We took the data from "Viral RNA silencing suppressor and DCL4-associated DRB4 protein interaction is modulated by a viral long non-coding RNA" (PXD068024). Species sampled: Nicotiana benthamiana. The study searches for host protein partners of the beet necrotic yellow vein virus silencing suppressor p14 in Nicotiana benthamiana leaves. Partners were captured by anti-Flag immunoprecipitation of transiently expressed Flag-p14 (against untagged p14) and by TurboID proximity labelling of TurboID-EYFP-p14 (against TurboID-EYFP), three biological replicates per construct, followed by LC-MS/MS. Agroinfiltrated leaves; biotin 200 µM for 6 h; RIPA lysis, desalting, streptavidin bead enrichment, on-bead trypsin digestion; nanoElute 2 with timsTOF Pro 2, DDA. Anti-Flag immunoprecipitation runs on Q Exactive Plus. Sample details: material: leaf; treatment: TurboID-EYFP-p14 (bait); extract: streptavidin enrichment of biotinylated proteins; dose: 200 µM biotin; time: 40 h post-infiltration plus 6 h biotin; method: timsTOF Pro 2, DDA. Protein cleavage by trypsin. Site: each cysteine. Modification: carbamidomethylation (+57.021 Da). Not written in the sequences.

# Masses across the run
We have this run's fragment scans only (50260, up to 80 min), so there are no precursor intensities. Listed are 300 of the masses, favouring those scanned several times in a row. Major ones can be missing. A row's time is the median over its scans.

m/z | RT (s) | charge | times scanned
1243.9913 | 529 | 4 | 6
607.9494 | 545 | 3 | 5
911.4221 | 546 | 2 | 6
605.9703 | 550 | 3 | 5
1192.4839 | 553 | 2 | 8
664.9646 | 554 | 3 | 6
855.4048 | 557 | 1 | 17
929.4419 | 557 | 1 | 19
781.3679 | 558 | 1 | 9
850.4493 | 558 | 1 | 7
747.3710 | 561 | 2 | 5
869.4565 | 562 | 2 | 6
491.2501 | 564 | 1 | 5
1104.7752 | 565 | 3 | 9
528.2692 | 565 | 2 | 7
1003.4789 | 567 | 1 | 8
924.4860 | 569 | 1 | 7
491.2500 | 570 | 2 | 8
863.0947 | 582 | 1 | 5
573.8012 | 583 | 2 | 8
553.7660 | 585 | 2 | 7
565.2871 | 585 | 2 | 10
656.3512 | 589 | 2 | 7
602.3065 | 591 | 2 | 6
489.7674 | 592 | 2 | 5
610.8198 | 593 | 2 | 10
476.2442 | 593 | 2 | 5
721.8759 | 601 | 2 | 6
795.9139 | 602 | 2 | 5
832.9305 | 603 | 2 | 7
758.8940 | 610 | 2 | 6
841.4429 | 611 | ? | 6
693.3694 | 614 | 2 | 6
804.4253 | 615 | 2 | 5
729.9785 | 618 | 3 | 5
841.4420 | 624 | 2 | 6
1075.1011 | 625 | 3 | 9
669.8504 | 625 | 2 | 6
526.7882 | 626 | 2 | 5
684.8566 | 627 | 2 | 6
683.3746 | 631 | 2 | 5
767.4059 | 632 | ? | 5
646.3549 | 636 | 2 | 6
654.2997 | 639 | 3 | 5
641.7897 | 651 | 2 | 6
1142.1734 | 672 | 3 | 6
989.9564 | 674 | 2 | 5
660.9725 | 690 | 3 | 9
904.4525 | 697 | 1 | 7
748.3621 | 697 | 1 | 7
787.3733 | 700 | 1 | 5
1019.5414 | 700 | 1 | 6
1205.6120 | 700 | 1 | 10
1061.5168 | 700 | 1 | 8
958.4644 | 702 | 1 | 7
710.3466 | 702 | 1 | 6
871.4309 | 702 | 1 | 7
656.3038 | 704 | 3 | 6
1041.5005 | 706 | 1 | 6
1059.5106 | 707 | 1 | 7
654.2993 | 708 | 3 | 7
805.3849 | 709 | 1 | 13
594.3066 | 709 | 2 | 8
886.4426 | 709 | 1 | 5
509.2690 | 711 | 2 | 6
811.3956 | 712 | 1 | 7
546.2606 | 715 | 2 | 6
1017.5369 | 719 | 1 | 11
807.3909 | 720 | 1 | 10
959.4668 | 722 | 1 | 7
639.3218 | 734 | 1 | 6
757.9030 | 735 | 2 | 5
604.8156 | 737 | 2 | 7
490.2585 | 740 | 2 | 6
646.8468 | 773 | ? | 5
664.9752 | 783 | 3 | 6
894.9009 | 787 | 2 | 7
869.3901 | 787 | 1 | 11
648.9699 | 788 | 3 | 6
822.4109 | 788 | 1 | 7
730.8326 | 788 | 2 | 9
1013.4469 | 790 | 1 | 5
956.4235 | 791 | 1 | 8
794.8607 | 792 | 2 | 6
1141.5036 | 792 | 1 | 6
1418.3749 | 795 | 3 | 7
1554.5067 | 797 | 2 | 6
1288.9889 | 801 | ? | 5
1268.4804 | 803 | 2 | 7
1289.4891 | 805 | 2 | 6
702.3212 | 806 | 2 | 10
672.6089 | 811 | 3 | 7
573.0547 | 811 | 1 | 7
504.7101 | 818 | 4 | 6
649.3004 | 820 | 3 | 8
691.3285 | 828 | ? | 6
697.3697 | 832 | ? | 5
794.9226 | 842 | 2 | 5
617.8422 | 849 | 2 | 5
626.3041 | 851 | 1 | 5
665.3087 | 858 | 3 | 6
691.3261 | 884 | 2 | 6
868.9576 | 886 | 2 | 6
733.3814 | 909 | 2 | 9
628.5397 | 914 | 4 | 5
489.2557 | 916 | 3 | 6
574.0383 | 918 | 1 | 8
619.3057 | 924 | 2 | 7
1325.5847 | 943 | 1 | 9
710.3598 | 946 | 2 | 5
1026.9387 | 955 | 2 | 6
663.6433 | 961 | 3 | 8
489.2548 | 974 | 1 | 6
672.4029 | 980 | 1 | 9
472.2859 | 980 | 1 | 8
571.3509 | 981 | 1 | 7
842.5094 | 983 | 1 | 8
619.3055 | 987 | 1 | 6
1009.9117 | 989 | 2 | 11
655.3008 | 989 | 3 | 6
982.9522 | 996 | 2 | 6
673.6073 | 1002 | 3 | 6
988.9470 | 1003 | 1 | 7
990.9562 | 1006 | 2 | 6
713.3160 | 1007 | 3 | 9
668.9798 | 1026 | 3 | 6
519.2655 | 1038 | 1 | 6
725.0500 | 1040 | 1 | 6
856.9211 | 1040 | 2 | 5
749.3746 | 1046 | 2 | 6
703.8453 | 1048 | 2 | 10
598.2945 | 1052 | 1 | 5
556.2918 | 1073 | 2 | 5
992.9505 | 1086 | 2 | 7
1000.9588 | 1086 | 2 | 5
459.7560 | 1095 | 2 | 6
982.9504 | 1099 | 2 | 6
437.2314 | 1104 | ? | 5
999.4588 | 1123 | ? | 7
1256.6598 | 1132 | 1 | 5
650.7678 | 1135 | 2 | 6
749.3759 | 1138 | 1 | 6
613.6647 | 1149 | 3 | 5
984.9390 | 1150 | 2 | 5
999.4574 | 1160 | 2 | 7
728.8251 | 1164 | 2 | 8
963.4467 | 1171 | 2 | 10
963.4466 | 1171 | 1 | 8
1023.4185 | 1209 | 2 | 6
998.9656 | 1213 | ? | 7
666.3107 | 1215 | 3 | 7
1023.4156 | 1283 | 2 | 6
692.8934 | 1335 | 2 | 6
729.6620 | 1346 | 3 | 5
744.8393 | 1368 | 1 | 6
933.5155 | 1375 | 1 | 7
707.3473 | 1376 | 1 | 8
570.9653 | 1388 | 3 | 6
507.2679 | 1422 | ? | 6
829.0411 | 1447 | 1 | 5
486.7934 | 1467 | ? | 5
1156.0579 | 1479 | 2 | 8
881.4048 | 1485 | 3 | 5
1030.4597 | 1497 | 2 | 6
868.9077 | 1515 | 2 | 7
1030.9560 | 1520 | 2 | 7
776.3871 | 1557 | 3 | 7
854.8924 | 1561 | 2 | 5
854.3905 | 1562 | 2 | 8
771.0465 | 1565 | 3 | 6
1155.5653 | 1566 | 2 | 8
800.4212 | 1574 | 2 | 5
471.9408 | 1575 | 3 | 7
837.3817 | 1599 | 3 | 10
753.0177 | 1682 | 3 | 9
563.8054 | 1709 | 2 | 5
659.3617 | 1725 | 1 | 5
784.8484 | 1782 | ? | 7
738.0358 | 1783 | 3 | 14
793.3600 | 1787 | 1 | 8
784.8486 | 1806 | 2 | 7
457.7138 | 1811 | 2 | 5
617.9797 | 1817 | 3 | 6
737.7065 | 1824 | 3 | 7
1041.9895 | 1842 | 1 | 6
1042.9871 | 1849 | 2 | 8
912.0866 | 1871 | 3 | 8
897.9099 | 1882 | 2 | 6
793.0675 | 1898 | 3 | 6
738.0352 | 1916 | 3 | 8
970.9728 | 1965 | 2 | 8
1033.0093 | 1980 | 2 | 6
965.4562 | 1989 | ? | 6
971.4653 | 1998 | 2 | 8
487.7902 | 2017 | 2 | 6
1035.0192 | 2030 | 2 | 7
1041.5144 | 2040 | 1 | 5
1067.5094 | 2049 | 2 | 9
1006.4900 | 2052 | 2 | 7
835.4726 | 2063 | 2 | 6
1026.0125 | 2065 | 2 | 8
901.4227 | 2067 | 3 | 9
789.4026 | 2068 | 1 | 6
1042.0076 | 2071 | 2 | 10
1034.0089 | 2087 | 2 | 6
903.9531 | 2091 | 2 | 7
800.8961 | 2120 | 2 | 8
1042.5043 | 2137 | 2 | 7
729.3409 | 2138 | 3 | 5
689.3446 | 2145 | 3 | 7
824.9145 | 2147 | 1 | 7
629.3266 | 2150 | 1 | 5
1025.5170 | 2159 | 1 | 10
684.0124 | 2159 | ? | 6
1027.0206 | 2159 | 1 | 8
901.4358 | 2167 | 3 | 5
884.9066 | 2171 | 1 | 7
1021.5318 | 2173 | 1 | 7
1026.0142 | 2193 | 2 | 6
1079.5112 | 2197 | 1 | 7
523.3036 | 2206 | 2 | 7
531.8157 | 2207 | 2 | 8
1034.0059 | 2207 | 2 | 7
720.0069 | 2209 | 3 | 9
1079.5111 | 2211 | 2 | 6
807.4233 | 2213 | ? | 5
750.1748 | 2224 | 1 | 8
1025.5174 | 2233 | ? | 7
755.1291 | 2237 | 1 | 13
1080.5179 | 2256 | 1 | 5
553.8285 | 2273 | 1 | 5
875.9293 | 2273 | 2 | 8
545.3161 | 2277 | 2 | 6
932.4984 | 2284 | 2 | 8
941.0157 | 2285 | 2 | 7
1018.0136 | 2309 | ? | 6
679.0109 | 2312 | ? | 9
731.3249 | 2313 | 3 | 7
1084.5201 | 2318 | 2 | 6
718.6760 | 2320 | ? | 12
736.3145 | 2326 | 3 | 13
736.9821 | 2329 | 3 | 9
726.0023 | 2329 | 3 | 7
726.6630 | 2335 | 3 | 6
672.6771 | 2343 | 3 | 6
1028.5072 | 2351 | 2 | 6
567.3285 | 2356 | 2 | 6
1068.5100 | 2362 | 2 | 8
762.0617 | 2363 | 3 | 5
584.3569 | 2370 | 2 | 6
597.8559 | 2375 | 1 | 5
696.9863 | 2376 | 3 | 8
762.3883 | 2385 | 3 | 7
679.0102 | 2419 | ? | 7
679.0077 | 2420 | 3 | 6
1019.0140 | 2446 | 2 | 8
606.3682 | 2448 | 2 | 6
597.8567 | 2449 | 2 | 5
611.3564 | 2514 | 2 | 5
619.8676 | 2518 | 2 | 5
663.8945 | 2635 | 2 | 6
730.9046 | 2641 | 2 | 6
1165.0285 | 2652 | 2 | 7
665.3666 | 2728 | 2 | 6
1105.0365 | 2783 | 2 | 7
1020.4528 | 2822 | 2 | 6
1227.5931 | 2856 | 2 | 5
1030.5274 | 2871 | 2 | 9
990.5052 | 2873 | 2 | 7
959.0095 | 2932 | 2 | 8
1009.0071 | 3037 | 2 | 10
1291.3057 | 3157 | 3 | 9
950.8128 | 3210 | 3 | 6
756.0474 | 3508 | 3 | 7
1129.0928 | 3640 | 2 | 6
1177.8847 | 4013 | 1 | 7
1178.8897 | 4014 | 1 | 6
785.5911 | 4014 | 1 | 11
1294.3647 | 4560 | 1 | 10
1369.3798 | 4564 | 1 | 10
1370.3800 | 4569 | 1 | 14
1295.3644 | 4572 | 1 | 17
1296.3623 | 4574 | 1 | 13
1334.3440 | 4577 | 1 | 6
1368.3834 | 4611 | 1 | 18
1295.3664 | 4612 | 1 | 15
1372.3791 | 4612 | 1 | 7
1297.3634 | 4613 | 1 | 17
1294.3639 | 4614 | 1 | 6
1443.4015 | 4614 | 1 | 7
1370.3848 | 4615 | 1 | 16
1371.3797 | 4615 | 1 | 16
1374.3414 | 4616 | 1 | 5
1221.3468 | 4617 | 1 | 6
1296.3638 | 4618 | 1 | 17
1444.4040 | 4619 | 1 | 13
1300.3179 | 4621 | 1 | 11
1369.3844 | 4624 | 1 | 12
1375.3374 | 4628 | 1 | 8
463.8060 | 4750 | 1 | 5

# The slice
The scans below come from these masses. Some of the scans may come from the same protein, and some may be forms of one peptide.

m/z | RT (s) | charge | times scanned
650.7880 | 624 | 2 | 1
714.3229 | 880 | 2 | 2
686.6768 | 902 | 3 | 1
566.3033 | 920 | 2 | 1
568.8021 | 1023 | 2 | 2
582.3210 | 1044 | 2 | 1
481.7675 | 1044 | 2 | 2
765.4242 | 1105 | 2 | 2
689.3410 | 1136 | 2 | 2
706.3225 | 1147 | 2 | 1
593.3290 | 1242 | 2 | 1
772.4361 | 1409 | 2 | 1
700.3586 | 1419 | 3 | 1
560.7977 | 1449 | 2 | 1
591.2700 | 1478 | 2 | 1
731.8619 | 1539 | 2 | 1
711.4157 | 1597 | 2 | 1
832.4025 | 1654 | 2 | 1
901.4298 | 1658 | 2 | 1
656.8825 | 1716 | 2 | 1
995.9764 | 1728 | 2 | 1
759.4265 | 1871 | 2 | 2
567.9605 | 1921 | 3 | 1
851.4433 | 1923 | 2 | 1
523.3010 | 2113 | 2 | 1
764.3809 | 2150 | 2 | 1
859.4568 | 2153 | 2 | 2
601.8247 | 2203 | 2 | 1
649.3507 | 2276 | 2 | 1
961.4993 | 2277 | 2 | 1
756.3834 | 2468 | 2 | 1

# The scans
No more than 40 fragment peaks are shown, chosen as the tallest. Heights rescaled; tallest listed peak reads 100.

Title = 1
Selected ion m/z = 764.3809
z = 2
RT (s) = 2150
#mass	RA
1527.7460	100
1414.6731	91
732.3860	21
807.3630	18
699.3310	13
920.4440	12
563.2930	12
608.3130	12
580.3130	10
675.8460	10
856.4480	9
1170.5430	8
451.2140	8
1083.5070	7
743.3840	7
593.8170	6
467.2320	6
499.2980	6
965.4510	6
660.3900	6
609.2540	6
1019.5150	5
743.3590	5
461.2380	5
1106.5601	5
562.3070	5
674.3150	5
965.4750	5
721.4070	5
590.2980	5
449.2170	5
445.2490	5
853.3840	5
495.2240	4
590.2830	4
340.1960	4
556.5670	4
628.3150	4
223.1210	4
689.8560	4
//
Likeliest peptide: IPFSYLEDIQM[Oxidation]R
P(correct): 0.99
Close rivals: none
Matched peaks:
340.1960 b(3)-H2O
445.2490 b(4)
495.2240 internal PFSY
499.2980 y(4)-CH4SO
563.2930 y(4)
580.3130 a(5)
590.2980 b(5)-H2O
608.3130 b(5)
699.3310 y(11)-NH3^2
807.3630 y(6)
856.4480 y(7)-CH4SO
920.4440 y(7)
965.4510 b(8)
1019.5150 y(8)-CH4SO
1083.5070 y(8)
1170.5430 y(9)
1414.6731 y(11)
1527.7460 precursor

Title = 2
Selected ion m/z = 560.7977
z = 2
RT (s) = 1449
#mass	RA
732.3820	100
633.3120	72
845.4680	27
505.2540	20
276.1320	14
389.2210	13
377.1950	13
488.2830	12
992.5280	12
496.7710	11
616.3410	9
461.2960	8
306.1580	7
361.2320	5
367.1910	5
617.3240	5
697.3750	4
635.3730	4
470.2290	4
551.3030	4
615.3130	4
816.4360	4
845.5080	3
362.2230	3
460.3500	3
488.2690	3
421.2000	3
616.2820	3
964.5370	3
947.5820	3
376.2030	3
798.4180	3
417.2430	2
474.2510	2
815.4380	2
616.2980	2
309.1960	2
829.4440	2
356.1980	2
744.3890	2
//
Likeliest peptide: GAFLVQQAMR
P(correct): 0.99
Close rivals: none
Matched peaks:
276.1320 b(3)
306.1580 y(2)
377.1950 y(3)
389.2210 b(4)
488.2830 b(5)
496.7710 y(8)^2
505.2540 y(4)
616.2820 y(5)-NH3
616.3410 b(6)
633.3120 y(5)
732.3820 y(6)
798.4180 b(8)-NH3
815.4380 b(8)
845.4680 y(7)
992.5280 y(8)

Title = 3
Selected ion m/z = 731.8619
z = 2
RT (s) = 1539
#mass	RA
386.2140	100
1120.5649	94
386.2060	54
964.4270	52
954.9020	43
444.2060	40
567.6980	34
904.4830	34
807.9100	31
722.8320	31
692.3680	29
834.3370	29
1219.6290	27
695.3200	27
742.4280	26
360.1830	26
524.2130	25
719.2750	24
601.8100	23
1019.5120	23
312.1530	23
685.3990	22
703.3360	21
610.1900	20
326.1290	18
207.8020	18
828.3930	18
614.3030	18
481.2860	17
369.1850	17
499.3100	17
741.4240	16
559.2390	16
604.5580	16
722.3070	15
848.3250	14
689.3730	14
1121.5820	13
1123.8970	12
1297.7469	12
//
Likeliest peptide: NEVTDYELIPGGR
P(correct): 0.99
Close rivals: none
Matched peaks:
326.1290 b(3)-NH3
369.1850 y(4)-NH3
386.2140 y(4)
444.2060 b(4)
559.2390 b(5)
601.8100 y(11)-NH3^2
722.3070 b(6)
741.4240 y(7)
904.4830 y(8)
964.4270 b(8)
1019.5120 y(9)
1120.5649 y(10)
1219.6290 y(11)

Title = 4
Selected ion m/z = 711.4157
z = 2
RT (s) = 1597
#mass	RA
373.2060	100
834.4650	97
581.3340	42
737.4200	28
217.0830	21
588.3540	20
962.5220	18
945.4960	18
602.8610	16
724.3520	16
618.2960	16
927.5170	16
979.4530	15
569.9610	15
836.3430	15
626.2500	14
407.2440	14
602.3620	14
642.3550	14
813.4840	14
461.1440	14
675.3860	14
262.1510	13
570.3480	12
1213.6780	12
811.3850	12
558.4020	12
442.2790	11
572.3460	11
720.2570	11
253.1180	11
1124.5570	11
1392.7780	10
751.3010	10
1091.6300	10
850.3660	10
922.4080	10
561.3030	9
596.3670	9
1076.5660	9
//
Likeliest peptide: AFLKQPGVFLSSK
P(correct): 0.90
Close rivals: none
Matched peaks:
442.2790 b(4)-H2O
570.3480 b(5)-H2O
581.3340 y(5)
588.3540 b(5)
602.3620 y(11)^2
602.8610 y(11)^2 M+1
737.4200 y(7)
834.4650 y(8)
945.4960 y(9)-NH3
962.5220 y(9)

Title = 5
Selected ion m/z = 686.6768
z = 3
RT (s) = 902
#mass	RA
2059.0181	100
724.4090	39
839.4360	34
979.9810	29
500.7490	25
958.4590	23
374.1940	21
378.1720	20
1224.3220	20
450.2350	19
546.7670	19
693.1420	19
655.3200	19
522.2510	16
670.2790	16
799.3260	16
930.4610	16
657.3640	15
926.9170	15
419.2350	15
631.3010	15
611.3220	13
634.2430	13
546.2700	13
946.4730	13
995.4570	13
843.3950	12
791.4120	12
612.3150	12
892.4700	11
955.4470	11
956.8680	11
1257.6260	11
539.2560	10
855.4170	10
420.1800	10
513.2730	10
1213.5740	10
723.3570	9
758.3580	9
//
Likeliest peptide: VTEENKQQYVDLVAEHR
P(correct): 0.85
Close rivals: none
Matched peaks:
611.3220 y(5)
724.4090 y(6)
791.4120 y(13)-H2O^2
839.4360 y(7)
979.9810 y(16)^2

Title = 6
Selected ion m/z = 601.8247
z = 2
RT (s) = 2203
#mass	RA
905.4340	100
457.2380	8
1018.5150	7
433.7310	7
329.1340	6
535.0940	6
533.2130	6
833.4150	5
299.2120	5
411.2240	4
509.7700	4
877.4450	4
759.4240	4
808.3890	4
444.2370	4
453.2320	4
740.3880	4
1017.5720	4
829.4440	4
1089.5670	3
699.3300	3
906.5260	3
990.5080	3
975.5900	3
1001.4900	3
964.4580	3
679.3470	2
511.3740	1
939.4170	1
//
Likeliest peptide: LALPEDFELR
P(correct): 0.99
Close rivals: none
Matched peaks:
411.2240 internal ALPE
453.2320 y(7)^2
509.7700 y(8)^2
679.3470 y(5)
808.3890 y(6)
905.4340 y(7)
1001.4900 y(8)-NH3
1018.5150 y(8)
1089.5670 y(9)

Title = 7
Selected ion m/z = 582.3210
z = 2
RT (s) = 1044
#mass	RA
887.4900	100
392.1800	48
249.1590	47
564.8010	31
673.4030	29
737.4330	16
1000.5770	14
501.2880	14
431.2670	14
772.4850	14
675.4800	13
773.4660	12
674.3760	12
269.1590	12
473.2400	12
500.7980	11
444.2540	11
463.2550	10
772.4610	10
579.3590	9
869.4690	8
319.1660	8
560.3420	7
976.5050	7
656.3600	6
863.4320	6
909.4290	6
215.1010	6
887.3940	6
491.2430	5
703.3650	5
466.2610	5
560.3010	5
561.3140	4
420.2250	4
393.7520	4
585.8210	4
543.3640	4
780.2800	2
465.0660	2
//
Likeliest peptide: YLDVLEQKR
P(correct): 0.99
Close rivals: none
Matched peaks:
215.1010 internal DV
249.1590 a(2)
392.1800 b(3)
431.2670 y(3)
444.2540 y(7)^2
463.2550 a(4)
473.2400 b(4)-H2O
491.2430 b(4)
500.7980 y(8)^2
656.3600 y(5)-NH3
673.4030 y(5)
772.4610 y(6)
869.4690 y(7)-H2O
887.4900 y(7)
1000.5770 y(8)

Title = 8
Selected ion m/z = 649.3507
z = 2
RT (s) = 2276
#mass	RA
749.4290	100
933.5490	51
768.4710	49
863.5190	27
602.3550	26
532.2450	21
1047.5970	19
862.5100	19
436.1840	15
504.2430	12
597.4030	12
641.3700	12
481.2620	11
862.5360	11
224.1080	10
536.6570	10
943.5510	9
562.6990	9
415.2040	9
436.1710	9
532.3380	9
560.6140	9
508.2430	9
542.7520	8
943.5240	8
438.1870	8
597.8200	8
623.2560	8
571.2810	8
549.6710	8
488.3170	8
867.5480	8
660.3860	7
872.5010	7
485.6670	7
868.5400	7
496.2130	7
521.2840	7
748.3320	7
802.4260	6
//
Likeliest peptide: SYNALFNVITR
P(correct): 0.99
Close rivals: none
Matched peaks:
436.1840 b(4)
488.3170 y(4)
532.2450 b(5)-NH3
602.3550 y(5)
749.4290 y(6)
862.5100 y(7)
933.5490 y(8)
1047.5970 y(9)

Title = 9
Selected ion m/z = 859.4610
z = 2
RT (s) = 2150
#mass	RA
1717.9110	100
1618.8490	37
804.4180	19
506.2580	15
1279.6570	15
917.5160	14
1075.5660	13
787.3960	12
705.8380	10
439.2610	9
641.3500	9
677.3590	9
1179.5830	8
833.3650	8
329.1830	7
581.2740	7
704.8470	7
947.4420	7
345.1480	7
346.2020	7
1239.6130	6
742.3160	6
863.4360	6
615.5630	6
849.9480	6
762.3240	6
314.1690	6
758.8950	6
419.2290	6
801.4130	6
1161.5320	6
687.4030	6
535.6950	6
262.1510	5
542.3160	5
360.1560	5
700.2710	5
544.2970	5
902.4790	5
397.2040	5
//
Likeliest peptide: VPLEGFSALQGISGSQK
P(correct): 0.99
Close rivals: none
Matched peaks:
419.2290 y(4)
439.2610 b(4)
506.2580 y(5)
704.8470 y(14)^2
787.3960 y(8)-NH3
801.4130 b(8)
804.4180 y(8)
917.5160 y(9)
1075.5660 y(11)
1279.6570 y(13)
1618.8490 y(16)
1717.9110 precursor

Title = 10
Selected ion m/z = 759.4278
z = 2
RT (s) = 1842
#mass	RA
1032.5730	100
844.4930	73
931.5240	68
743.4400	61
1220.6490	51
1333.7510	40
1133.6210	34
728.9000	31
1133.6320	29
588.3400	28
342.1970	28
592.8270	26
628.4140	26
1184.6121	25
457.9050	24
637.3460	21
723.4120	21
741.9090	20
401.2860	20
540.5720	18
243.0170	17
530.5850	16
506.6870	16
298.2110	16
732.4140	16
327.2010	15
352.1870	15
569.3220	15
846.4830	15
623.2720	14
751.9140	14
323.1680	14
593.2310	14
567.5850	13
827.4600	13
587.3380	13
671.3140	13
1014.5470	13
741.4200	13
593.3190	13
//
Likeliest peptide: ALLSTTSTDGAVILR
P(correct): 0.99
Close rivals: none
Matched peaks:
298.2110 b(3)
401.2860 y(3)
569.3220 b(6)-H2O
587.3380 b(6)
628.4140 y(6)
743.4400 y(7)
827.4600 y(8)-NH3
844.4930 y(8)
931.5240 y(9)
1014.5470 y(10)-H2O
1032.5730 y(10)
1133.6210 y(11)
1220.6490 y(12)
1333.7510 y(13)

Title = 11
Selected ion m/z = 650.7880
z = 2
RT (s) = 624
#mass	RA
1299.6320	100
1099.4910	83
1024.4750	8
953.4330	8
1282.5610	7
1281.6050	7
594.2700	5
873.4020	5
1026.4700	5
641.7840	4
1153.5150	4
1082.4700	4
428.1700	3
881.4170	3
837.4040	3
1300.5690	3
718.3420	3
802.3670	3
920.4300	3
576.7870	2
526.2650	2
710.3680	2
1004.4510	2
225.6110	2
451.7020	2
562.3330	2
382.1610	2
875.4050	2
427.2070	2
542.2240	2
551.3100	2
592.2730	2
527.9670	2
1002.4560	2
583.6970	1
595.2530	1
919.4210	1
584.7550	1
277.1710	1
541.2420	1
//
Likeliest peptide: NSPEAEKYYAE
P(correct): 0.99
Close rivals: none
Matched peaks:
382.1610 y(3)
428.1700 b(4)
451.7020 b(8)-NH3^2
526.2650 internal KYYA
541.2420 y(9)-H2O^2
584.7550 y(10)-H2O^2
641.7840 precursor-H2O^2
718.3420 internal PEAEKY
802.3670 y(6)
873.4020 y(7)
919.4210 b(8)
1002.4560 y(8)
1082.4700 b(9)
1099.4910 y(9)
1153.5150 b(10)
1300.5690 precursor

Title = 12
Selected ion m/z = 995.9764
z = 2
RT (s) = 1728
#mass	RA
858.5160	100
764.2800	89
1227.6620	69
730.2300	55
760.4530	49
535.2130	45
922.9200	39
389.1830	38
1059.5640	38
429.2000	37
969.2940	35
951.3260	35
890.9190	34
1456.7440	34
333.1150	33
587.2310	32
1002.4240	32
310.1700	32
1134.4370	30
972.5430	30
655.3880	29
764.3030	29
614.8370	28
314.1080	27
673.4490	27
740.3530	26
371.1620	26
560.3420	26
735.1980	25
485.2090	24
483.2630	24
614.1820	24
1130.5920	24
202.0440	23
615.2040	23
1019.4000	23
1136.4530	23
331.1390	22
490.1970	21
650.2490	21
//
Likeliest peptide: DSNFANDPASDPSLLNSVK
P(correct): 0.90
Close rivals: none
Matched peaks:
535.2130 b(5)
560.3420 y(5)
760.4530 y(7)
764.2800 b(7)
972.5430 y(9)
1019.4000 b(10)
1059.5640 y(10)
1130.5920 y(11)
1134.4370 b(11)
1227.6620 y(12)
1456.7440 y(14)

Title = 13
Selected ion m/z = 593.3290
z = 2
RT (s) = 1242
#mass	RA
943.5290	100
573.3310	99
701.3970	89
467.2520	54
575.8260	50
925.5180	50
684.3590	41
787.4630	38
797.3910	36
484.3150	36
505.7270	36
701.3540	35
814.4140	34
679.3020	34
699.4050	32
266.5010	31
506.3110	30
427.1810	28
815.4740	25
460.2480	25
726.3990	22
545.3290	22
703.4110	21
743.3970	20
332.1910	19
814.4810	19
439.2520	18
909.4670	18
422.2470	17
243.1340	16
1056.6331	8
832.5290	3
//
Likeliest peptide: ELEIQLQNAK
P(correct): 0.99
Close rivals: none
Matched peaks:
243.1340 b(2)
332.1910 y(3)
460.2480 y(4)
467.2520 b(4)-H2O
573.3310 y(5)
684.3590 y(6)-NH3
701.3970 y(6)
726.3990 b(6)
814.4810 y(7)
925.5180 y(8)-H2O
943.5290 y(8)

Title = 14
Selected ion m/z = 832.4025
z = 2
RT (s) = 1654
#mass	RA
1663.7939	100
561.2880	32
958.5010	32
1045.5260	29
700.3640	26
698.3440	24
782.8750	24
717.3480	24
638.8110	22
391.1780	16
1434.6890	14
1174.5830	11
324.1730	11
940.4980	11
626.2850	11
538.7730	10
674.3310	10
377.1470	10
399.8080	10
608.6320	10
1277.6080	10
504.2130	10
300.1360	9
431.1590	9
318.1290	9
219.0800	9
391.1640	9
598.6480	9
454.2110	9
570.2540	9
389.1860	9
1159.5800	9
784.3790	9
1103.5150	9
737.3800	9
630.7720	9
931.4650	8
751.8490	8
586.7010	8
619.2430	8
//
Likeliest peptide: VMSATESFIHGLDEK
P(correct): 0.99
Close rivals: none
Matched peaks:
300.1360 b(3)-H2O
318.1290 internal TES
389.1860 b(4)
391.1640 internal MSAT
391.1780 y(3)
561.2880 y(5)
698.3440 y(6)
717.3480 y(13)^2
782.8750 y(14)^2
940.4980 y(8)-H2O
958.5010 y(8)
1045.5260 y(9)
1103.5150 b(10)
1174.5830 y(10)
1663.7939 precursor

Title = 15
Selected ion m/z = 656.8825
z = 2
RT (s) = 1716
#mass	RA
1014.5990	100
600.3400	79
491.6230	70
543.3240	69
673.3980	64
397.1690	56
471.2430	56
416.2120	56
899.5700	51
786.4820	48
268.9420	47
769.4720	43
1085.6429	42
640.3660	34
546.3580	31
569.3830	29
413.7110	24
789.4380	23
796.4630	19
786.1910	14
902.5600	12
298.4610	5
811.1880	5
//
Likeliest peptide: LNADILEQLKR
P(correct): 0.99
Close rivals: none
Matched peaks:
397.1690 b(4)-NH3
471.2430 internal DILE
543.3240 y(9)^2
600.3400 y(10)^2
640.3660 b(6)
673.3980 y(5)
769.4720 y(6)-NH3
786.4820 y(6)
899.5700 y(7)
1014.5990 y(8)
1085.6429 y(9)

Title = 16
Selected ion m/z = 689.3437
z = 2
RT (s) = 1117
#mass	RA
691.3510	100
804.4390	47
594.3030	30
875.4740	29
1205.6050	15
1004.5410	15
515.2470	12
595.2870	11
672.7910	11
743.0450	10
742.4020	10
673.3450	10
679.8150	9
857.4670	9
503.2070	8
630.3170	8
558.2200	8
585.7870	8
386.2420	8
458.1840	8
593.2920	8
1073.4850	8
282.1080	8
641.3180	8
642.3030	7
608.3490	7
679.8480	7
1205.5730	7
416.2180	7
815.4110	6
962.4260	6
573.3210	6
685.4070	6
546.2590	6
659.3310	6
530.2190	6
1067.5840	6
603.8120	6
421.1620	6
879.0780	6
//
Likeliest peptide: TASNEAIQMSIGR
P(correct): 0.90
Close rivals: none
Matched peaks:
503.2070 b(5)
594.3030 y(11)-H2O^2
673.3450 y(6)-H2O
691.3510 y(6)
804.4390 y(7)
857.4670 y(8)-H2O
875.4740 y(8)
1205.6050 y(11)

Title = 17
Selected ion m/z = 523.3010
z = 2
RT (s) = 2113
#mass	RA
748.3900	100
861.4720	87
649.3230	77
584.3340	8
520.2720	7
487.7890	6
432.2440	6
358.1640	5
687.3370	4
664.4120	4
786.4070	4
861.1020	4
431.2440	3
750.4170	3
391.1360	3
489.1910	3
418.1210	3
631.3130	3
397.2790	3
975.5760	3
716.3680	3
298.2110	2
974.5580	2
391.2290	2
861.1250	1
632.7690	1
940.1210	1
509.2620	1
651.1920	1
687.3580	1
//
Likeliest peptide: ALLVEEMIK
P(correct): 0.99
Close rivals: none
Matched peaks:
298.2110 b(3)
397.2790 b(4)
431.2440 y(7)^2
487.7890 y(8)^2
520.2720 y(4)
631.3130 y(5)-H2O
649.3230 y(5)
748.3900 y(6)
786.4070 b(7)
861.4720 y(7)
974.5580 y(8)

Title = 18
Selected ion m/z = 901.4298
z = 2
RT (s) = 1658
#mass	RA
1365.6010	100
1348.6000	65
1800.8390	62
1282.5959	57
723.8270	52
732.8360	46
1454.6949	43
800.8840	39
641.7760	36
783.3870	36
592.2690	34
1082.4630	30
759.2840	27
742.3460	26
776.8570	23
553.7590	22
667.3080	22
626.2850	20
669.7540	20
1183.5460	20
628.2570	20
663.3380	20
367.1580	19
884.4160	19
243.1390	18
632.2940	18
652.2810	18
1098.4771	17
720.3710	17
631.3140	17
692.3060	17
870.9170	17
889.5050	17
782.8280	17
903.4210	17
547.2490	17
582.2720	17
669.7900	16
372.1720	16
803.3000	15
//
Likeliest peptide: NSPEAEKYYAETVSTL
P(correct): 0.70
Close rivals: none
Matched peaks:
628.2570 b(6)
631.3140 y(6)-H2O
641.7760 b(11)^2
692.3060 b(12)^2
720.3710 y(7)
732.8360 b(13)-H2O^2
776.8570 b(14)-NH3^2
800.8840 y(14)^2
1082.4630 b(9)
1365.6010 b(12)-H2O

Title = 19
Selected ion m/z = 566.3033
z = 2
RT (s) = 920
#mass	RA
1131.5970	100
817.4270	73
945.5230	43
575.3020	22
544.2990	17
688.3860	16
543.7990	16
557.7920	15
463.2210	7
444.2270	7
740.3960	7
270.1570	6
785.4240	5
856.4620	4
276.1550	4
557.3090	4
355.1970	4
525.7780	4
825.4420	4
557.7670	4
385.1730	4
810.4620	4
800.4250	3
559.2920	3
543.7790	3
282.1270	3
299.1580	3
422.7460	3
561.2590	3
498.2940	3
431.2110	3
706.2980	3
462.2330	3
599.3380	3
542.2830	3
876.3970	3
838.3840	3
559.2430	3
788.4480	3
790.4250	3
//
Likeliest peptide: WKEIIDAEK
P(correct): 0.99
Close rivals: none
Matched peaks:
270.1570 b(4)-H2O^2
276.1550 y(2)
444.2270 b(3)
557.3090 b(4)
557.7920 precursor-NH3^2
575.3020 y(5)
688.3860 y(6)
785.4240 b(6)
817.4270 y(7)
856.4620 b(7)
945.5230 y(8)
1131.5970 precursor

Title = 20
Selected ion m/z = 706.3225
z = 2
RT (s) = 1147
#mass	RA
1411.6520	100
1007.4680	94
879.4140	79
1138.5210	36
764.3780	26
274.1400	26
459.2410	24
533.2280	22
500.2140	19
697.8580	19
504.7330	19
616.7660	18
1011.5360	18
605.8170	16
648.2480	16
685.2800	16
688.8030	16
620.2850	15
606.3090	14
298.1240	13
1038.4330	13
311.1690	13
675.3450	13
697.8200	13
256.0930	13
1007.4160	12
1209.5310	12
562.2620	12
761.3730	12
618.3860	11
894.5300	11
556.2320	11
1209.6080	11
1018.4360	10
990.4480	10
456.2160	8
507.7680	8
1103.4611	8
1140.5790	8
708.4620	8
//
Likeliest peptide: TATMQDSAFHFR
P(correct): 0.99
Close rivals: none
Matched peaks:
274.1400 b(3)
459.2410 y(3)
606.3090 y(4)
620.2850 y(10)^2
697.8200 precursor-NH3^2
764.3780 y(6)
879.4140 y(7)
990.4480 y(8)-NH3
1007.4680 y(8)
1138.5210 y(9)

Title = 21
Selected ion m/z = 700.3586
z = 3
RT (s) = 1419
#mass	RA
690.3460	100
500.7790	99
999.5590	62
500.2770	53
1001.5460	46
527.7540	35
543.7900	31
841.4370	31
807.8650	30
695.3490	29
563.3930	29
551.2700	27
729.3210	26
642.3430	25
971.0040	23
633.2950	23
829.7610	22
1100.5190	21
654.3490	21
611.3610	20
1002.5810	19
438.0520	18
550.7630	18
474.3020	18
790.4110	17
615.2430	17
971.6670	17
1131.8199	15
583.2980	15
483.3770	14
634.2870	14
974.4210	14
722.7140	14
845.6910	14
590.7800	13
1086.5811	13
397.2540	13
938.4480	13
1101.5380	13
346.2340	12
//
Likeliest peptide: SAGSKPLEADGSPLVDTEGLR
P(correct): 0.90
Close rivals: none
Matched peaks:
500.2770 y(9)^2
543.7900 y(10)^2
550.7630 b(12)^2
590.7800 b(13)-NH3^2
690.3460 y(6)
841.4370 b(9)
938.4480 b(10)-H2O
971.0040 y(19)^2
999.5590 y(9)
1086.5811 y(10)
1100.5190 b(12)

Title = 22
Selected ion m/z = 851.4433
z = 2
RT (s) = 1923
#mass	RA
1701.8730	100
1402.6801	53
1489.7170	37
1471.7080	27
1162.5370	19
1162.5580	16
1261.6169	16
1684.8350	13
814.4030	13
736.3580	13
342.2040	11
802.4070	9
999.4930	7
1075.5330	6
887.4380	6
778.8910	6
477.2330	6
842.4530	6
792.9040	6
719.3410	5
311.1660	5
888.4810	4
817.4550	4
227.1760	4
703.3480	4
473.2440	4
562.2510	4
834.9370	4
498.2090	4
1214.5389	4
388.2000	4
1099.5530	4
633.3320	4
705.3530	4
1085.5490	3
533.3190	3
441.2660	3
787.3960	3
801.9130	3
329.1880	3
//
Likeliest peptide: VLSPTESFIHSLDEK
P(correct): 0.90
Close rivals: none
Matched peaks:
477.2330 internal ESFI
562.2510 internal PTESF
736.3580 y(13)-H2O^2
792.9040 y(14)-H2O^2
801.9130 y(14)^2
1075.5330 y(9)
1402.6801 y(12)
1471.7080 y(13)-H2O
1489.7170 y(13)
1701.8730 precursor

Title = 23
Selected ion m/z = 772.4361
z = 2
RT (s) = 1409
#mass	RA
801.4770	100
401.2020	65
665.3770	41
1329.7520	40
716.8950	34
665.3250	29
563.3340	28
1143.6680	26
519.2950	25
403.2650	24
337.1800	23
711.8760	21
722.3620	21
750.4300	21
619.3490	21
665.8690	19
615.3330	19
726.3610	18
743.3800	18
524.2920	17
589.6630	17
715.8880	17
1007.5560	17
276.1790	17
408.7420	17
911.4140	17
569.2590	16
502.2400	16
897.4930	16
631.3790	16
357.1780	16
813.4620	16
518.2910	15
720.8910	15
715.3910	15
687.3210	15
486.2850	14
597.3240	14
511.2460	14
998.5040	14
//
Likeliest peptide: ITGELTQGILDAGKK
P(correct): 0.99
Close rivals: none
Matched peaks:
357.1780 internal LDAG
401.2020 b(4)
403.2650 y(4)
518.2910 y(5)
563.3340 y(11)-H2O^2
597.3240 b(6)-H2O
615.3330 b(6)
631.3790 y(6)
665.3770 y(13)^2
715.3910 a(7)
715.8880 y(14)^2
726.3610 b(7)-NH3
743.3800 b(7)
801.4770 y(8)
1143.6680 y(11)
1329.7520 y(13)

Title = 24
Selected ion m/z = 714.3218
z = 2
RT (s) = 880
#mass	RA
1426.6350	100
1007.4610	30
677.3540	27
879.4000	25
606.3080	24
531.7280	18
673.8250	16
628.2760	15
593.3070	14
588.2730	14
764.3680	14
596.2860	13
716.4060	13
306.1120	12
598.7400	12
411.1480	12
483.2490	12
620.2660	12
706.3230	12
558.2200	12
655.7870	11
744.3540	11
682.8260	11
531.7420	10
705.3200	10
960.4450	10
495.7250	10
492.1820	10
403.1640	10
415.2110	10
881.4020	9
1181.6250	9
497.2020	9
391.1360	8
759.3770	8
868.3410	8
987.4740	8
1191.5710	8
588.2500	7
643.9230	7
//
Compared with scan 20, this peptide measures about 16.00 Da heavier. Recurring here: that scan's y(4), y(6), y(7) and y(8). Moved by the same mass, divided by the ion's charge: that scan's y(10)^2 to 628.2760.
Likeliest peptide: TATM[Oxidation]QDSAFHFR
P(correct): 0.90
Close rivals: none
Matched peaks:
403.1640 b(4)-H2O
495.7250 y(8)-NH3^2
606.3080 y(4)
628.2760 y(10)^2
677.3540 y(5)
705.3200 precursor-H2O^2
764.3680 y(6)
879.4000 y(7)
1007.4610 y(8)

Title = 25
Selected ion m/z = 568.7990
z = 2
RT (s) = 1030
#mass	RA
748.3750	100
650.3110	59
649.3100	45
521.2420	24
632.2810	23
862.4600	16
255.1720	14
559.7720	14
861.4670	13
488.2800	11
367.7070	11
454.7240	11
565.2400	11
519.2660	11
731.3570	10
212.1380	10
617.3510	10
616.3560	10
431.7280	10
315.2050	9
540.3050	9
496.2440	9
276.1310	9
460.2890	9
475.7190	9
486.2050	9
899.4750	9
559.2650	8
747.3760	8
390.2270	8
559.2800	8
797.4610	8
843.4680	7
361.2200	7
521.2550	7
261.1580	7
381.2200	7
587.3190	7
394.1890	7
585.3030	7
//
Against scan 2, this peptide measures about 16.00 Da heavier. The peaks in common include that scan's b(3), b(5) and b(6). Moved by the same mass: scan 2's y(4) to 521.2550, y(5) to 649.3100, y(6) to 748.3750, y(7) to 861.4670.
Likeliest peptide: GAFLVQQAM[Oxidation]R
P(correct): 0.90
Close rivals: none
Matched peaks:
276.1310 b(3)
488.2800 b(5)
521.2550 y(4)
616.3560 b(6)
632.2810 y(5)-NH3
649.3100 y(5)
731.3570 y(6)-NH3
748.3750 y(6)
797.4610 y(7)-CH4SO
861.4670 y(7)

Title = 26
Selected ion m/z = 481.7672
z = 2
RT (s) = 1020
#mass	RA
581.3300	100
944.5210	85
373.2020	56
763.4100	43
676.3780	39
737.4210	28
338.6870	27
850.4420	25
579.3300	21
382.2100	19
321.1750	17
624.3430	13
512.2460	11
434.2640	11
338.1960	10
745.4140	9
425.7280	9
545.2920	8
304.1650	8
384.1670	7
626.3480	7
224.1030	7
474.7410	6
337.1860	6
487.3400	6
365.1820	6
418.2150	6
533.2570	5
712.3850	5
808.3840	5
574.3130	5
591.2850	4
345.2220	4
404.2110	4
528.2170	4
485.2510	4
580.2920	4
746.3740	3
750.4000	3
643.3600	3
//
Likeliest peptide: QPGVFLSSK
P(correct): 0.99
Close rivals: none
Matched peaks:
304.1650 internal GVF
321.1750 y(3)
365.1820 b(4)-NH3
382.2100 b(4)
434.2640 y(4)
512.2460 b(5)-NH3
581.3300 y(5)
737.4210 y(7)

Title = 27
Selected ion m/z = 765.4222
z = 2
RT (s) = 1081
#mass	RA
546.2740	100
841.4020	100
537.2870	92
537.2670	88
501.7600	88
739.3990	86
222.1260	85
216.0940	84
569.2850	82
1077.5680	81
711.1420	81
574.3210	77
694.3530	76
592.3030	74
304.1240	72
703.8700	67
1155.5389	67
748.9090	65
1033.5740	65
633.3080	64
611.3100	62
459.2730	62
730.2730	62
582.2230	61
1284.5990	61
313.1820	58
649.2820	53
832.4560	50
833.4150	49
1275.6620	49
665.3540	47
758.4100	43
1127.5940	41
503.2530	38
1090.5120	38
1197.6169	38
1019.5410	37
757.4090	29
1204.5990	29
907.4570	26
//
Likeliest peptide: unknown

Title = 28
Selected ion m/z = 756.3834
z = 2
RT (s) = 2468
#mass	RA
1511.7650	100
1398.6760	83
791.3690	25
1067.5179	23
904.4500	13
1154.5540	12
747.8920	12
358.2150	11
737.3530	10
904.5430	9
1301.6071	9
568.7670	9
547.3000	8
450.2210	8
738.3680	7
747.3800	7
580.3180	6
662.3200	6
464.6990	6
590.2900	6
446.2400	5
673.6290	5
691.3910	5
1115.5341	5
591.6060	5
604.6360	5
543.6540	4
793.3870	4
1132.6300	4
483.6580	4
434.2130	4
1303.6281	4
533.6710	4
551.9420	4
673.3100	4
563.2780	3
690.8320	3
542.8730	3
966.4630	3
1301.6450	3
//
Relative to scan 1, this peptide measures about 15.99 Da lighter. Shifted by that mass: that scan's y(4) to 547.3000, y(6) to 791.3690, y(7) to 904.4500, y(8) to 1067.5179, y(9) to 1154.5540.
Likeliest peptide: IPFSYLEDIQMR
P(correct): 0.99
Close rivals: none
Matched peaks:
358.2150 b(3)
434.2130 y(3)
547.3000 y(4)
568.7670 y(9)-H2O^2
590.2900 b(5)-H2O
662.3200 y(5)
690.8320 y(11)-H2O^2
737.3530 internal PFSYLE
747.3800 precursor-H2O^2
791.3690 y(6)
904.4500 y(7)
1067.5179 y(8)
1154.5540 y(9)
1301.6071 y(10)
1398.6760 y(11)

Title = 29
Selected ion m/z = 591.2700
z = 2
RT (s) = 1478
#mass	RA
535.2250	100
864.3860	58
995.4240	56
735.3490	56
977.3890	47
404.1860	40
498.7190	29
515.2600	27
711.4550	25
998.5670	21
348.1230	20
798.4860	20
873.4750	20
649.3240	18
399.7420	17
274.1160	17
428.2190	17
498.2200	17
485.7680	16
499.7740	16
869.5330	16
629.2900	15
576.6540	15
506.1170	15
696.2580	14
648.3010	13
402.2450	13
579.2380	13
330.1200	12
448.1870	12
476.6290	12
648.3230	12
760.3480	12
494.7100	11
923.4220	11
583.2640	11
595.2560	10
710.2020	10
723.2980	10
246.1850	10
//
Likeliest peptide: SVMESLMGDGR
P(correct): 0.99
Close rivals: none
Matched peaks:
348.1230 internal MES
404.1860 y(4)
498.2200 y(9)^2
535.2250 y(5)
629.2900 b(6)-H2O
648.3230 y(6)
735.3490 y(7)
760.3480 b(7)-H2O
864.3860 y(8)
995.4240 y(9)

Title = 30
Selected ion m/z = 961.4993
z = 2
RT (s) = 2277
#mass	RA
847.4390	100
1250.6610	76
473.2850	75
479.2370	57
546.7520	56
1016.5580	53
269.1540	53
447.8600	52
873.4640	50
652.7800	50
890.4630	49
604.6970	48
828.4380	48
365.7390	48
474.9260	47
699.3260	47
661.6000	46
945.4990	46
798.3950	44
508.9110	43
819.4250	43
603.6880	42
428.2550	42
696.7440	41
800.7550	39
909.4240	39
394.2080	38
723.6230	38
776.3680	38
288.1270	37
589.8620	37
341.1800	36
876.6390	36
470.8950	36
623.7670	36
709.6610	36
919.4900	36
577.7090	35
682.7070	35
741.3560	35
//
Likeliest peptide: GTTVLAEFSAVTGNTGAVAR
P(correct): 0.90
Close rivals: none
Matched peaks:
341.1800 b(4)-H2O
473.2850 y(5)
819.4250 b(8)
828.4380 y(9)-H2O
873.4640 y(18)-H2O^2
945.4990 y(10)
1016.5580 y(11)
1250.6610 y(13)

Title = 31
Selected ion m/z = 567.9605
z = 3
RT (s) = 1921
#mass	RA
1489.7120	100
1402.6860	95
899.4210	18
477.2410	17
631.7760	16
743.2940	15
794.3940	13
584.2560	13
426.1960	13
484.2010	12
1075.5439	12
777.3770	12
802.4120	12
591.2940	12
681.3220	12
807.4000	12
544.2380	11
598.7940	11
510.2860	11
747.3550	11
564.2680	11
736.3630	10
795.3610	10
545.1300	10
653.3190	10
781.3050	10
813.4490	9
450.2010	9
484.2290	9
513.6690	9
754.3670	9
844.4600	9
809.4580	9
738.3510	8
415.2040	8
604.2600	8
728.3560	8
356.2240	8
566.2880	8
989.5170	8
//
The same neutral mass as scan 22, in a different charge state and at about the same time. Recurring here: that scan's y(9), y(12) and y(13).
Likeliest peptide: VLSPTESFIHSLDEK
P(correct): 0.90
Close rivals: none
Matched peaks:
591.2940 y(5)
653.3190 y(11)^2
728.3560 y(6)
736.3630 y(13)-H2O^2
1075.5439 y(9)
1402.6860 y(12)
1489.7120 y(13)

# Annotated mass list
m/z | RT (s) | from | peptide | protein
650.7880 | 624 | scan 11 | NSPEAEKYYAE | 16 kDa subunit of oxygen evolving system of photosystem II (A0A1U7XQ53)
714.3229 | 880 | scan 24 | TATM[Oxidation]QDSAFHFR | Vesicle-associated membrane protein 714 isoform X1 (A0A1U7XR09)
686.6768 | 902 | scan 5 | VTEENKQQYVDLVAEHR | HECT-type E3 ubiquitin transferase (A0A1U7W608)
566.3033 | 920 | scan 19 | WKEIIDAEK | eIFiso4E
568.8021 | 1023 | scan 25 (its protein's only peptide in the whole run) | GAFLVQQAM[Oxidation]R | Uncharacterized protein LOC104216841 isoform X1 (A0A1U7VTN0) (rests on one peptide)
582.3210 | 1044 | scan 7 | YLDVLEQKR | HECT-type E3 ubiquitin transferase (A0A1U7W608)
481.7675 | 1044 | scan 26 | QPGVFLSSK | 40S ribosomal protein S11 (A0A1U7VEL4)
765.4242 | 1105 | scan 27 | not assigned | -
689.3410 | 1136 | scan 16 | TASNEAIQMSIGR | eIFiso4E
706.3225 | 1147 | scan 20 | TATMQDSAFHFR | Vesicle-associated membrane protein 714 isoform X1 (A0A1U7XR09)
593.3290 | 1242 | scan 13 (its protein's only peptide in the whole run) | ELEIQLQNAK | WPP domain-interacting tail-anchored protein 2 (A0A1U7YDQ7) (rests on one peptide)
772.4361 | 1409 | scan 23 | ITGELTQGILDAGKK | GSA
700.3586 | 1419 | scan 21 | SAGSKPLEADGSPLVDTEGLR | HECT-type E3 ubiquitin transferase (A0A1U7W608)
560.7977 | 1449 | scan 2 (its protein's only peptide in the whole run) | GAFLVQQAMR | Uncharacterized protein LOC104216841 isoform X1 (A0A1U7VTN0) (rests on one peptide)
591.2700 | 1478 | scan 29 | SVMESLMGDGR | Pentatricopeptide repeat-containing protein At2g37230 (A0A1U7X7H5)
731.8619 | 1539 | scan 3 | NEVTDYELIPGGR | HECT-type E3 ubiquitin transferase (A0A1U7W608)
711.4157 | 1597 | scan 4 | AFLKQPGVFLSSK | 40S ribosomal protein S11 (A0A1U7VEL4)
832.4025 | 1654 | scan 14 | VMSATESFIHGLDEK | ATP citrate synthase (A0A1U7YL68)
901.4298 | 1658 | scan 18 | NSPEAEKYYAETVSTL (uncertain) | 16 kDa subunit of oxygen evolving system of photosystem II (A0A1U7XQ53), if the peptide is right
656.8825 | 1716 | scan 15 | LNADILEQLKR | HECT-type E3 ubiquitin transferase (A0A1U7W608)
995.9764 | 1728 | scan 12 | DSNFANDPASDPSLLNSVK | AP-5 complex subunit zeta-1 (A0A1U7XPQ5)
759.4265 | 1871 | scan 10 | ALLSTTSTDGAVILR | HECT-type E3 ubiquitin transferase (A0A1U7W608)
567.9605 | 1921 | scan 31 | VLSPTESFIHSLDEK | a variant or close relative of ATP citrate synthase (A0A1U7YL68)
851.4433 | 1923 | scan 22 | VLSPTESFIHSLDEK | a variant or close relative of ATP citrate synthase (A0A1U7YL68)
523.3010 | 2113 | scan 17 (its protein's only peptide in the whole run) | ALLVEEMIK | Mechanosensitive ion channel protein (A0A1U7VLW5) (rests on one peptide)
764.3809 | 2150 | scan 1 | IPFSYLEDIQM[Oxidation]R | Vesicle-associated membrane protein 714 isoform X1 (A0A1U7XR09)
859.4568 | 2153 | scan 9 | VPLEGFSALQGISGSQK | HECT-type E3 ubiquitin transferase (A0A1U7W608)
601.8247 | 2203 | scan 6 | LALPEDFELR | Protein SMG7-like (A0A1U7X3K1)
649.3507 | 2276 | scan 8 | SYNALFNVITR | Pentatricopeptide repeat-containing protein At2g37230 (A0A1U7X7H5)
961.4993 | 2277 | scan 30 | GTTVLAEFSAVTGNTGAVAR | Vesicle-associated membrane protein 714 isoform X1 (A0A1U7XR09)
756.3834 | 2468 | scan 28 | IPFSYLEDIQMR | Vesicle-associated membrane protein 714 isoform X1 (A0A1U7XR09)

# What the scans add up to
- Scans 1, 20, 24, 28 and 30: 3 peptides of Vesicle-associated membrane protein 714 isoform X1 (LOC104237012, A0A1U7XR09, Nicotiana sylvestris). These scans cover residues 11-30, 75-86 and 162-173 of its 220 residues.
- Scans 3, 5, 7, 9, 10, 15 and 21: 7 peptides of HECT-type E3 ubiquitin transferase (LOC104225379, A0A1U7W608, Nicotiana sylvestris). These scans cover residues 1524-1534, 1559-1567, 2739-2759, 3074-3088, 3467-3479, 3483-3499 and 3591-3607 of its 3659 residues.
- Scans 4 and 26: 2 peptides of 40S ribosomal protein S11 (LOC104216457, A0A1U7VEL4, Nicotiana sylvestris). These scans cover residues 8-20 of its 159 residues.
- Scans 8 and 29: 2 peptides of Pentatricopeptide repeat-containing protein At2g37230 (LOC104231527, A0A1U7X7H5, Nicotiana sylvestris). These scans cover residues 185-195 and 544-554 of its 722 residues.
- Scans 14, 22 and 31: 2 peptides of ATP citrate synthase (LOC104245638, A0A1U7YL68, Nicotiana sylvestris) or of its close relatives.
- Scans 16 and 19: 2 peptides of Eukaryotic translation initiation factor isoform 4E (eIFiso4E, Q66WU1, Nicotiana tabacum). These scans cover residues 157-169 and 171-179 of its 200 residues.